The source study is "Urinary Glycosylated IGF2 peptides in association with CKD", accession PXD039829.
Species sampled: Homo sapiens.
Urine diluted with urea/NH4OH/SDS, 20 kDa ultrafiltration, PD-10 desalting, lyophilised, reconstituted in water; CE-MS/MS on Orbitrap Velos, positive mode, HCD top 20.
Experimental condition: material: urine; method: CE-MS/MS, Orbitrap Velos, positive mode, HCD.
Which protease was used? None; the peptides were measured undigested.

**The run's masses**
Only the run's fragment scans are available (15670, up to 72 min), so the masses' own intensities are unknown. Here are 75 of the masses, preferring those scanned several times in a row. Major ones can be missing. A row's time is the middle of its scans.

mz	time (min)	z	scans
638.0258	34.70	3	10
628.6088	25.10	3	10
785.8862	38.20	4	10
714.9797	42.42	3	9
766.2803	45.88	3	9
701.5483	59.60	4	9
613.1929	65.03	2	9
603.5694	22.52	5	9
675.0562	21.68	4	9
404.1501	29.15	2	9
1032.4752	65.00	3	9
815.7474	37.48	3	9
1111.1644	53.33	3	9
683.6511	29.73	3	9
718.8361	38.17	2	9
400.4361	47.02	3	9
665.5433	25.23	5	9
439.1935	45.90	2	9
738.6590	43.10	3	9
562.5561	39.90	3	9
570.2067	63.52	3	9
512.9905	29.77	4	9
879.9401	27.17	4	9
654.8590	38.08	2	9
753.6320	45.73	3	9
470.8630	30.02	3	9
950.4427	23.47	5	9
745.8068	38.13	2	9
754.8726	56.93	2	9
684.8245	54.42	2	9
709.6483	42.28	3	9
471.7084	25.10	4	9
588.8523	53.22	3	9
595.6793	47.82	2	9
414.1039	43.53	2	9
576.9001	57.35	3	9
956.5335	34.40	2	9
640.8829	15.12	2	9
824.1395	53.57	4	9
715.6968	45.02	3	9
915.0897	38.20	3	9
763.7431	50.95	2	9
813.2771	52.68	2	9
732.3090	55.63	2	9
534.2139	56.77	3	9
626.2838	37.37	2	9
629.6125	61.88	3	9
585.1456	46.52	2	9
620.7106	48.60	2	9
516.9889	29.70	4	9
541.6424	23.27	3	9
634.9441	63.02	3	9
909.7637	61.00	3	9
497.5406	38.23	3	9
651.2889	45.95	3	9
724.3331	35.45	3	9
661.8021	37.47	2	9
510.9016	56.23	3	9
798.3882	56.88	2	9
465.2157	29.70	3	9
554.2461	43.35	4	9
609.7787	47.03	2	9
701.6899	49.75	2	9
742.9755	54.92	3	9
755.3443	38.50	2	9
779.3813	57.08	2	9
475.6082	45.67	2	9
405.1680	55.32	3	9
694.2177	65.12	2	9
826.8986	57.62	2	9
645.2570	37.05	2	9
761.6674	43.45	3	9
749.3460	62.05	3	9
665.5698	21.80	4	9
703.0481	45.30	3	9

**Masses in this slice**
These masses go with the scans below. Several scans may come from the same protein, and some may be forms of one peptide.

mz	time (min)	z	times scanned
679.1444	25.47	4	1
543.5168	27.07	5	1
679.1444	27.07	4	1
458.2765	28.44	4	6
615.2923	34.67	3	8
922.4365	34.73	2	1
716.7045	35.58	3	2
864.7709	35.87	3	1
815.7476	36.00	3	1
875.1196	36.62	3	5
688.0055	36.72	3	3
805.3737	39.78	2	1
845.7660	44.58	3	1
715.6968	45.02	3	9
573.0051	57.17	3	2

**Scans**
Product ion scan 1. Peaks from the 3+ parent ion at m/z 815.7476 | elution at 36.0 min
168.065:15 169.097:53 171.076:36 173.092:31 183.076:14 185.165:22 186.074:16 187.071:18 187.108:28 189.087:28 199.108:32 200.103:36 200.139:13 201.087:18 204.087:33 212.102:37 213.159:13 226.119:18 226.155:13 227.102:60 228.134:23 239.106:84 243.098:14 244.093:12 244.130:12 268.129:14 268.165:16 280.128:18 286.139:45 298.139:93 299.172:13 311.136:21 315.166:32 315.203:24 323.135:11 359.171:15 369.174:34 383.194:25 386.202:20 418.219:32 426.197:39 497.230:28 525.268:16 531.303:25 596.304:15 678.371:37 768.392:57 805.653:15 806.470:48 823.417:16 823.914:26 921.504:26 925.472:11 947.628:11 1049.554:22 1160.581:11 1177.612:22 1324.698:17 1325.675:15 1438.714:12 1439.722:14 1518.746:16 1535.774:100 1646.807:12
Candidate: APEAQVSVQPNFQQDKFLGRW
Chance of being right: 0.99
Runners-up: none
Peak annotations: 169.097 is b2 | 173.092 is internal EA-CO | 183.076 is internal EA-H2O | 187.108 is internal VS | 199.108 is internal PE-CO | 200.103 is internal AQ | 200.139 is internal QV-CO | 201.087 is internal EA | 212.102 is internal PN | 226.119 is internal QP | 227.102 is internal PE | 228.134 is internal QV | 244.093 is internal QD | 244.130 is internal DK | 280.128 is b3-H2O | 298.139 is b3 | 299.172 is internal AQV | 315.166 is internal QVS | 359.171 is internal PNF | 369.174 is b4 | 386.202 is internal AQVS | 418.219 is y3 | 426.197 is internal PEAQ | 497.230 is b5 | 525.268 is internal PEAQV | 531.303 is y4 | 596.304 is b6 | 678.371 is y5 | 768.392 is y12++ | 806.470 is y6 | 823.417 is y13-H2O++ | 823.914 is y13-NH3++ | 921.504 is y7 | 925.472 is y15++ | 1049.554 is y8 | 1160.581 is y9-NH3 | 1177.612 is y9 | 1438.714 is y11 | 1439.722 is y11 isotope | 1518.746 is y12-NH3 | 1535.774 is y12 | 1646.807 is y13-NH3

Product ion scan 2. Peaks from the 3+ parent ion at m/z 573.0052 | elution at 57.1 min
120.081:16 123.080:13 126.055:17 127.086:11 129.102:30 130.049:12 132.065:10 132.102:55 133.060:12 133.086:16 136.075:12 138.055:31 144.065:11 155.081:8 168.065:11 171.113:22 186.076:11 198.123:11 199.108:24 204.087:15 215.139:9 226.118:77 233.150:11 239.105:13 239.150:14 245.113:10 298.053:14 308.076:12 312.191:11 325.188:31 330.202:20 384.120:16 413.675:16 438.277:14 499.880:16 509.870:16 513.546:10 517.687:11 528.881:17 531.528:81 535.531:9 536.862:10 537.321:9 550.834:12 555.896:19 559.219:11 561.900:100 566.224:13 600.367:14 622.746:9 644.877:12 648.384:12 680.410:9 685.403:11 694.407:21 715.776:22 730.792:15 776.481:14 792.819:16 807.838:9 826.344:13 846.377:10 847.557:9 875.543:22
Candidate: VRYTKKVPQVSTPTL
Chance of being right: 0.99
Runners-up: none
Peak annotations: 120.081 is b2-NH3++ | 132.102 is y1 | 136.075 is imm. Y | 215.139 is y2-H2O | 233.150 is y2 | 239.150 is b2-NH3 | 312.191 is y3-H2O | 325.188 is internal VPQ | 330.202 is y3 | 438.277 is b7++ | 550.834 is b9++ | 600.367 is b10++ | 648.384 is b5 | 685.403 is b12-H2O++ | 694.407 is b12++ | 776.481 is b6 | 847.557 is a7 | 875.543 is b7

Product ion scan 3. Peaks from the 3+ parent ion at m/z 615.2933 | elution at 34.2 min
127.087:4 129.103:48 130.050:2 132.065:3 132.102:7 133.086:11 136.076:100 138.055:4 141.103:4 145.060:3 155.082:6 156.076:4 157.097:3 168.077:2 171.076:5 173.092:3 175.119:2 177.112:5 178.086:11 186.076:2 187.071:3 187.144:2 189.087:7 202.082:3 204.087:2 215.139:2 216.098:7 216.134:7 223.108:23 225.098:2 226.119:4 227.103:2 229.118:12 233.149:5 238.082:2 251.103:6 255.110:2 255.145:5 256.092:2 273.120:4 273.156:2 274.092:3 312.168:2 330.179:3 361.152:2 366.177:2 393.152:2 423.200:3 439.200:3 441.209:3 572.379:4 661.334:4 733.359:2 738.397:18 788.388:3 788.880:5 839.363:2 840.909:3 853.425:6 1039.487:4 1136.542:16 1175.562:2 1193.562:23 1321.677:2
Candidate: YSQGSKGPGEDFRMATL
Chance of being right: 0.99
Runners-up: none
Peak annotations: 127.087 is internal GP-CO | 132.102 is y1 | 136.076 is imm. Y | 145.060 is internal GS | 155.082 is internal GP | 173.092 is internal AT | 187.071 is internal GE | 215.139 is y2-H2O | 216.098 is internal SQ | 216.134 is internal SK | 223.108 is a2 | 233.149 is y2 | 251.103 is b2 | 255.110 is internal SQG-H2O | 255.145 is internal GSK-H2O | 273.120 is internal SQG | 273.156 is internal GSK | 330.179 is internal GSKG | 361.152 is b3-H2O | 661.334 is y12++ | 733.359 is y14++ | 738.397 is y6 | 788.388 is y15-H2O++ | 788.880 is y15-NH3++ | 840.909 is y16++ | 853.425 is y7 | 1039.487 is y9 | 1136.542 is y10 | 1175.562 is y11-H2O | 1193.562 is y11

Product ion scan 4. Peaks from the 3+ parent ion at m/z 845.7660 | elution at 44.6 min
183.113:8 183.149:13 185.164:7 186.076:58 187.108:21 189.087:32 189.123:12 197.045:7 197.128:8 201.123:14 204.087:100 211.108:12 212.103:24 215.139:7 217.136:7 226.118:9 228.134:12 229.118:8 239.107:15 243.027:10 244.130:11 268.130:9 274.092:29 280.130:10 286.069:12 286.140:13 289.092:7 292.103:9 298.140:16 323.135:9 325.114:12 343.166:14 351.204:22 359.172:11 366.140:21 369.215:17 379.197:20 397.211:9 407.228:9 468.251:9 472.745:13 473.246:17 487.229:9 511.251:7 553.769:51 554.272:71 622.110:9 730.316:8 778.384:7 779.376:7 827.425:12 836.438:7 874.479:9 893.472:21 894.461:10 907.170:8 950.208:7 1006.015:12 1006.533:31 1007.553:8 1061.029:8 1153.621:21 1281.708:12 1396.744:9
Candidate: [Gln->pyro-Glu]-QVSVQPNFQQDKFLGRWFSAGL
Chance of being right: 0.99
Runners-up: none
Peak annotations: 183.113 is a2 | 189.123 is y2 | 211.108 is b2 | 280.130 is b3-H2O | 298.140 is b3 | 359.172 is internal PNF | 369.215 is a4 | 379.197 is b4-H2O | 397.211 is b4 | 487.229 is internal QPNF | 730.316 is internal PNFQQD | 836.438 is y7 | 893.472 is y8 | 1006.015 is y17++ | 1006.533 is y9 | 1061.029 is y18-H2O++ | 1153.621 is y10 | 1281.708 is y11 | 1396.744 is y12

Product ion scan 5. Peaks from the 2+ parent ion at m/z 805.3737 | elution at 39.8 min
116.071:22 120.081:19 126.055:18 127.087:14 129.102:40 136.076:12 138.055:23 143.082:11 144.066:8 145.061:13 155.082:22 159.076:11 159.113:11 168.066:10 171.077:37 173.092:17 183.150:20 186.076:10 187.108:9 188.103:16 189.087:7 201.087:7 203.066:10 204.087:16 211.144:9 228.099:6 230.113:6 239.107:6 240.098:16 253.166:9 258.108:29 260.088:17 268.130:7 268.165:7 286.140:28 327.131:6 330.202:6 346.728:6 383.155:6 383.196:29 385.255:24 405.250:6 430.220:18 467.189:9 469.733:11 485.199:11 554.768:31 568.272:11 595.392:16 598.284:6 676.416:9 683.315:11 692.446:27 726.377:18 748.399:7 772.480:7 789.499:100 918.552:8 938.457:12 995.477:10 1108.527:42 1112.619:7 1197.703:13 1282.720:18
Candidate: SGDSDDDEPPPLPRL
Chance of being right: 0.99
Runners-up: none
Peak annotations: 145.061 is b2 | 260.088 is b3 | 385.255 is y3 | 405.250 is internal PPPL | 595.392 is y5 | 692.446 is y6 | 789.499 is y7

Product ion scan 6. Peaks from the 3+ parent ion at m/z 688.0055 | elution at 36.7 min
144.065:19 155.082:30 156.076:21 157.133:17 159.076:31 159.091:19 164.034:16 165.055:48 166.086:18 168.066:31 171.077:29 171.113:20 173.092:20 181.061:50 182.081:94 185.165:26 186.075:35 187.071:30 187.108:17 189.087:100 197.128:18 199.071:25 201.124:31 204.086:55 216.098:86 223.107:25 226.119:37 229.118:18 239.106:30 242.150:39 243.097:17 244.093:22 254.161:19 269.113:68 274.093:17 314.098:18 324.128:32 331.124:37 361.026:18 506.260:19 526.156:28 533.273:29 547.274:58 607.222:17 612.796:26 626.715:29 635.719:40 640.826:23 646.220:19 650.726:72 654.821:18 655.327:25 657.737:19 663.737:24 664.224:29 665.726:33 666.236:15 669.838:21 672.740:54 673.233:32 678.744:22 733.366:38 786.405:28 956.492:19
Candidate: SQDASDGLQRLHMLQISY
Chance of being right: 0.90
Runners-up: none
Peak annotations: 182.081 is y1 | 199.071 is b2-NH3 | 216.098 is b2 | 269.113 is y2 | 314.098 is b3-NH3 | 331.124 is b3 | 654.821 is b12++ | 655.327 is b12++ isotope

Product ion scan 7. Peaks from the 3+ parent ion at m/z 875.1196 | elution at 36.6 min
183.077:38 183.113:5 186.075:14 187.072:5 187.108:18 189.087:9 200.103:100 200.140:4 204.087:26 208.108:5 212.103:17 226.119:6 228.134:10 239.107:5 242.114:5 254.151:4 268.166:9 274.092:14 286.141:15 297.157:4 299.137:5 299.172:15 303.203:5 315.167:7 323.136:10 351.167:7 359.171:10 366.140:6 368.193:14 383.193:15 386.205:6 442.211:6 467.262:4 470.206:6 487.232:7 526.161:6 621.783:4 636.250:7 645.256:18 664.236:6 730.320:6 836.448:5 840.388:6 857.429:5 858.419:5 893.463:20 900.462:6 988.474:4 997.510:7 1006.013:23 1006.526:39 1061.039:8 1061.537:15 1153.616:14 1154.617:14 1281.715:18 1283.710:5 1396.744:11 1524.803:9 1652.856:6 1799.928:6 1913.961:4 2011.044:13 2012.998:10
Compared with scan 4, the neutral mass is about 88.06 Da heavier. The peaks in common include scan 4's y7, y8, y10, y11, y12 and y17++. Moved by the same mass: that scan's b2 to 299.172 (b3 here), b3 to 386.205 (b4 here).
Candidate: AQVSVQPNFQQDKFLGRWFSAGL
Chance of being right: 0.99
Runners-up: none
Peak annotations: 183.077 is b2-NH3 | 187.108 is internal VS | 200.103 is b2 | 200.140 is internal QV-CO | 212.103 is internal PN | 226.119 is internal QP | 228.134 is internal QV | 297.157 is internal QVS-H2O | 299.172 is b3 | 315.167 is internal QVS | 359.171 is internal PNF | 368.193 is b4-H2O | 386.205 is b4 | 467.262 is b5-H2O | 487.232 is internal QPNF | 730.320 is internal PNFQQD | 836.448 is y7 | 857.429 is b15-NH3++ | 893.463 is y8 | 900.462 is y15++ | 997.510 is y17-NH3++ | 1006.013 is y17++ | 1061.039 is y18-H2O++ | 1061.537 is y18-NH3++ | 1153.616 is y10 | 1154.617 is y10 isotope | 1281.715 is y11 | 1396.744 is y12 | 1524.803 is y13 | 1652.856 is y14 | 1799.928 is y15 | 1913.961 is y16 | 2011.044 is y17

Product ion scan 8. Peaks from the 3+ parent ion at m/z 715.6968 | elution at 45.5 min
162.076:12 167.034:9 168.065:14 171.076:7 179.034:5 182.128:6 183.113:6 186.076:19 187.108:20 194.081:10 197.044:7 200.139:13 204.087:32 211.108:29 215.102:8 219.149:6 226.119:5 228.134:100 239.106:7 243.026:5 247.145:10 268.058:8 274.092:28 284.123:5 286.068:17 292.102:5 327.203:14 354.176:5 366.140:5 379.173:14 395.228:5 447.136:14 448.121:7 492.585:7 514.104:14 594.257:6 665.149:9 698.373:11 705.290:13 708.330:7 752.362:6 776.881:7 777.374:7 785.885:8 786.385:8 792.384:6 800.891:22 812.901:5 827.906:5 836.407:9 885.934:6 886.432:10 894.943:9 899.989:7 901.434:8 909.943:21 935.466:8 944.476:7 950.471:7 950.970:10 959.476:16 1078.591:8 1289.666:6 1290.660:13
Candidate: not identified

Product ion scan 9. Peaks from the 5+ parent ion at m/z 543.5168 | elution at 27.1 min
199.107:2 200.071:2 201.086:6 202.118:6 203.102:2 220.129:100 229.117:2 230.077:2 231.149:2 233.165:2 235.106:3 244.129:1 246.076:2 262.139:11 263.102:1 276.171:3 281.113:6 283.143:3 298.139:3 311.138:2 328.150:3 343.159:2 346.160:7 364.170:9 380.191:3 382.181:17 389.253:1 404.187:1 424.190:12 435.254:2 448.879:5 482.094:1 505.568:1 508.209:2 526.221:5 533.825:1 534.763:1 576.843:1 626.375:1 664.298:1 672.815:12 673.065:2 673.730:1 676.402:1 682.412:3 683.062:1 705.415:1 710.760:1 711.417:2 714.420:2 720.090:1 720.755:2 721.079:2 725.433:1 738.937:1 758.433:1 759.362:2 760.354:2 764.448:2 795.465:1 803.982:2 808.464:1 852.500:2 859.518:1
Candidate: FKIDNVKKARVQVVAGKKYFIDF
Chance of being right: 0.60
Runners-up: none
Peak annotations: 244.129 is b4-NH3++ | 263.102 is y2-H2O | 276.171 is b2 | 281.113 is y2 | 389.253 is b3 | 705.415 is b12-H2O++ | 714.420 is b12++

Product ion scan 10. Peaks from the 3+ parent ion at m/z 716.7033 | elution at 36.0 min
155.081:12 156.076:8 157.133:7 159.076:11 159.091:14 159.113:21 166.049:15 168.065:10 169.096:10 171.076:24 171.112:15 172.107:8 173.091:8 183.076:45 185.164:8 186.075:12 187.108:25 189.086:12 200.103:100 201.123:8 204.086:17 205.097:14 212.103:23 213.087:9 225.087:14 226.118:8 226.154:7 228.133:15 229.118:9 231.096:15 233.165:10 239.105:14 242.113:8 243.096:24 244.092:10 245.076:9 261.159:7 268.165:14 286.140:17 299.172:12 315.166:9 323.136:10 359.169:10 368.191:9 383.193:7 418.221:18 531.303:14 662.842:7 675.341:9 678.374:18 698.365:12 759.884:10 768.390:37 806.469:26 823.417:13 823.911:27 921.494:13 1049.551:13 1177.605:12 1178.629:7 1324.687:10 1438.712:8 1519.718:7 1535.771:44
Relative to scan 1, this peptide measures about 297.13 Da lighter. Shared peaks include that scan's y5, y6, y7, y8, y9, y11, y12 and y12++. Shifted by that mass: scan 1's b5 to 200.103 (b2 here), b6 to 299.172 (b3 here).
Candidate: AQVSVQPNFQQDKFLGRW
Chance of being right: 0.99
Runners-up: none
Peak annotations: 159.091 is imm. W | 159.113 is internal VS-CO | 169.096 is internal VS-H2O | 171.112 is internal LG | 172.107 is a2 | 183.076 is b2-NH3 | 187.108 is internal VS | 200.103 is b2 | 205.097 is y1 | 212.103 is internal PN | 226.118 is internal QP | 228.133 is internal QV | 233.165 is internal FL-CO | 244.092 is internal QD | 261.159 is internal FL | 299.172 is b3 | 315.166 is internal QVS | 359.169 is internal PNF | 368.191 is b4-H2O | 418.221 is y3 | 531.303 is y4 | 662.842 is y10++ | 678.374 is y5 | 759.884 is y12-NH3++ | 768.390 is y12++ | 806.469 is y6 | 823.417 is y13-H2O++ | 823.911 is y13-NH3++ | 921.494 is y7 | 1049.551 is y8 | 1177.605 is y9 | 1324.687 is y10 | 1438.712 is y11 | 1535.771 is y12

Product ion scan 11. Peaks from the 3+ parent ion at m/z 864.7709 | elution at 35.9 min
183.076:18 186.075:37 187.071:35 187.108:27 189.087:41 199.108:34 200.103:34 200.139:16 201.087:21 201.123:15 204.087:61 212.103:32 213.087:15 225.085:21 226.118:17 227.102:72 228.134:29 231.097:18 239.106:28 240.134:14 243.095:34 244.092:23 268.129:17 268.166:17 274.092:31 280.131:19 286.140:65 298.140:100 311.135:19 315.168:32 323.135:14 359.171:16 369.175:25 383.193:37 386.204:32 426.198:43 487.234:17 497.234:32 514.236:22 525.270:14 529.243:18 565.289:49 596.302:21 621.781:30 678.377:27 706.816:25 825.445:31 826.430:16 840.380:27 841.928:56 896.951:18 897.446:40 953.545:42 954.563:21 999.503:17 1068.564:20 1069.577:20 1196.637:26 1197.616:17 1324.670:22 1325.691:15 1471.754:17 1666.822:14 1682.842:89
Relative to scan 1, the neutral mass is about 147.07 Da heavier. Shared peaks include scan 1's b3, b4, b5 and b6. Moved by the same mass: scan 1's y3 to 565.289 (y4 here), y4 to 678.377 (y5 here), y5 to 825.445 (y6 here), y6 to 953.545 (y7 here), y7 to 1068.564 (y8 here).
Candidate: APEAQVSVQPNFQQDKFLGRWF
Chance of being right: 0.99
Runners-up: none
Peak annotations: 280.131 is b3-H2O | 298.140 is b3 | 315.168 is internal QVS | 359.171 is internal PNF | 369.175 is b4 | 386.204 is internal AQVS | 426.198 is internal PEAQ | 487.234 is internal QPNF | 497.234 is b5 | 525.270 is internal PEAQV | 565.289 is y4 | 596.302 is b6 | 678.377 is y5 | 825.445 is y6 | 841.928 is y13++ | 896.951 is y14-H2O++ | 897.446 is y14-NH3++ | 953.545 is y7 | 1068.564 is y8 | 1196.637 is y9 | 1324.670 is y10 | 1471.754 is y11 | 1682.842 is y13

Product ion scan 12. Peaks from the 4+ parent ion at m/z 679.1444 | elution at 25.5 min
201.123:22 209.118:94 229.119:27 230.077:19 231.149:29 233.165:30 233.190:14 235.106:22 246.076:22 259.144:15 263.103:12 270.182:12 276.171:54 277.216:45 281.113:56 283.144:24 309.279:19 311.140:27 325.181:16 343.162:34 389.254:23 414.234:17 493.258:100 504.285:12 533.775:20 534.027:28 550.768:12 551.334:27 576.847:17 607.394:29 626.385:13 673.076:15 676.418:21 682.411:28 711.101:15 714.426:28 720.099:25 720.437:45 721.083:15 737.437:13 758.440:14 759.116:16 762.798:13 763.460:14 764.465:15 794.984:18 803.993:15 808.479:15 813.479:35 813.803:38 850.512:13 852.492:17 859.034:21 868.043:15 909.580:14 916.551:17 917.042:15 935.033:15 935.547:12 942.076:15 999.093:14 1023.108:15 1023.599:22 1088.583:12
Candidate: FKIDNVKKARVQVVAGKKYFIDF
Chance of being right: 0.90
Runners-up: none
Peak annotations: 259.144 is b2-NH3 | 263.103 is y2-H2O | 276.171 is b2 | 281.113 is y2 | 389.254 is b3 | 504.285 is b4 | 714.426 is b12++ | 737.437 is y19+++ | 813.479 is y21+++ | 935.033 is y16++ | 999.093 is y17++ | 1088.583 is y9

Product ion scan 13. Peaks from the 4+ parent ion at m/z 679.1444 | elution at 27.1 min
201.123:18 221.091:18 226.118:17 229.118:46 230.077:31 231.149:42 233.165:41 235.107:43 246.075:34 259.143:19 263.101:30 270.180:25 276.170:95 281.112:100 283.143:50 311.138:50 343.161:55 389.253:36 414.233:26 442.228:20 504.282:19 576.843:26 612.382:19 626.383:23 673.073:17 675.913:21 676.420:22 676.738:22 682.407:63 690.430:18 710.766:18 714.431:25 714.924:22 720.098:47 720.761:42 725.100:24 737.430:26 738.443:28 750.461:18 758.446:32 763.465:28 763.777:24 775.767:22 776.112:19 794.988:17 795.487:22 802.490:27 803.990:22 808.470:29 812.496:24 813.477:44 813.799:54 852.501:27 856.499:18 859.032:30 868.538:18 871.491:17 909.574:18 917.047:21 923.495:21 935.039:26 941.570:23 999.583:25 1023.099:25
The same precursor as scan 12, but 2 min later. The peaks in common include scan 12's b2, b3, b4, b12++, y2, y16++ and y19+++.
Candidate: FKIDNVKKARVQVVAGKKYFIDF
Chance of being right: 0.90
Runners-up: none
Peak annotations: 259.143 is b2-NH3 | 263.101 is y2-H2O | 270.180 is internal VVA | 276.170 is b2 | 281.112 is y2 | 343.161 is internal IDN | 389.253 is b3 | 442.228 is internal IDNV | 504.282 is b4 | 714.431 is b12++ | 725.100 is b19+++ | 737.430 is y19+++ | 775.767 is y20+++ | 935.039 is y16++ | 941.570 is b17++

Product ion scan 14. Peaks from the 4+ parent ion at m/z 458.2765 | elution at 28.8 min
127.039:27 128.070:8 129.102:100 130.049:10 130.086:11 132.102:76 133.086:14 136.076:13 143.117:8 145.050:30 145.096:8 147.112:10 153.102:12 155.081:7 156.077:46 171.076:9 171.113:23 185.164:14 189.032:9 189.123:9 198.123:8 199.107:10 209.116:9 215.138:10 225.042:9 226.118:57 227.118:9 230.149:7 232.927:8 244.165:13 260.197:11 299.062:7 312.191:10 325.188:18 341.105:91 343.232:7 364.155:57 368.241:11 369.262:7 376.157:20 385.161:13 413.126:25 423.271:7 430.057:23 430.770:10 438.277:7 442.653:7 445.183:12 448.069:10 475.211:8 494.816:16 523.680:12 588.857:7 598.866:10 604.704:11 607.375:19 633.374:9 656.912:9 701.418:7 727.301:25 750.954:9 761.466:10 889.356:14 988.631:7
Against scan 2, the neutral mass is about 113.08 Da heavier. Shared peaks include that scan's y1. Shifted by that mass, divided by the ion's charge: scan 2's b5 to 761.466 (b6 here), b7 to 988.631 (b8 here), b7++ to 494.816 (b8++ here), b9++ to 607.375 (b10++ here), b10++ to 656.912 (b11++ here).
Candidate: LVRYTKKVPQVSTPTL
Chance of being right: 0.99
Runners-up: none
Peak annotations: 132.102 is y1 | 136.076 is imm. Y | 185.164 is a2 | 215.138 is y2-H2O | 312.191 is y3-H2O | 325.188 is internal VPQ | 369.262 is b3 | 438.277 is b11+++ | 494.816 is b8++ | 598.866 is b10-NH3++ | 607.375 is b10++ | 633.374 is b5 | 656.912 is b11++ | 750.954 is b13++ | 761.466 is b6 | 988.631 is b8

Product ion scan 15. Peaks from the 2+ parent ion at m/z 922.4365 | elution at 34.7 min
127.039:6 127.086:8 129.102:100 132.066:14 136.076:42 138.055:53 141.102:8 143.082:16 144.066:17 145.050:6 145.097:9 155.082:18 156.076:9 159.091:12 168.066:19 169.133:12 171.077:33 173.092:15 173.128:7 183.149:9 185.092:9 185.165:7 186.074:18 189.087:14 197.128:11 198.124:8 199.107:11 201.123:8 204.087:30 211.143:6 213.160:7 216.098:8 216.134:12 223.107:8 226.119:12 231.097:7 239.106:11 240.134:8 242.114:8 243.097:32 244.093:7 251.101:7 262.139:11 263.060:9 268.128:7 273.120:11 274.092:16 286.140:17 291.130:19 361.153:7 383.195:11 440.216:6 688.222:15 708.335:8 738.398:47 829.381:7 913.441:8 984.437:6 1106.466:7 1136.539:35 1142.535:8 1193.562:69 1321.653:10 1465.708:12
The same neutral mass as scan 3, at another charge. Recurring here: that scan's b2, y6, y10 and y11.
Candidate: YSQGSKGPGEDFRMATL
Chance of being right: 0.90
Runners-up: none
Peak annotations: 136.076 is imm. Y | 223.107 is a2 | 251.101 is b2 | 273.120 is internal SQG | 361.153 is b3-H2O | 708.335 is b7 | 738.398 is y6 | 913.441 is prec-H2O++ | 1106.466 is b11 | 1136.539 is y10 | 1193.562 is y11 | 1321.653 is y12 | 1465.708 is y14

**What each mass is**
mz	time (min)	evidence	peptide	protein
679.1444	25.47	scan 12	FKIDNVKKARVQVVAGKKYFIDF	KNG1
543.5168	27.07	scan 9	FKIDNVKKARVQVVAGKKYFIDF (uncertain)	KNG1, if the peptide is right
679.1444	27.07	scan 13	FKIDNVKKARVQVVAGKKYFIDF	KNG1
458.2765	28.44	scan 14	LVRYTKKVPQVSTPTL	ALB
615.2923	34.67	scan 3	YSQGSKGPGEDFRMATL	PTGDS
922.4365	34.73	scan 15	YSQGSKGPGEDFRMATL	PTGDS
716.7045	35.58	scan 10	AQVSVQPNFQQDKFLGRW	PTGDS
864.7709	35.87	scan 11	APEAQVSVQPNFQQDKFLGRWF	PTGDS
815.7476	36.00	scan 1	APEAQVSVQPNFQQDKFLGRW	PTGDS
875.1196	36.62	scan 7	AQVSVQPNFQQDKFLGRWFSAGL	PTGDS
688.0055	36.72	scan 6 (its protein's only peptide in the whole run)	SQDASDGLQRLHMLQISY	PROCR (rests on one peptide)
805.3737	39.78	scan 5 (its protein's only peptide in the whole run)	SGDSDDDEPPPLPRL	PGRMC1 (rests on one peptide)
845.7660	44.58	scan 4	[Gln->pyro-Glu]-QVSVQPNFQQDKFLGRWFSAGL	PTGDS
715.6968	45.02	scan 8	unlabelled	-
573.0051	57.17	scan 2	VRYTKKVPQVSTPTL	ALB

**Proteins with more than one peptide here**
- Scans 1, 3, 4, 7, 10, 11 and 15: 6 peptides of Prostaglandin-H2 D-isomerase (PTGDS, P41222). These scans cover residues 23-48 and 132-148 of its 190 residues.
- Scans 2 and 14: 2 peptides of Albumin (ALB, P02768). These scans cover residues 432-447 of its 609 residues.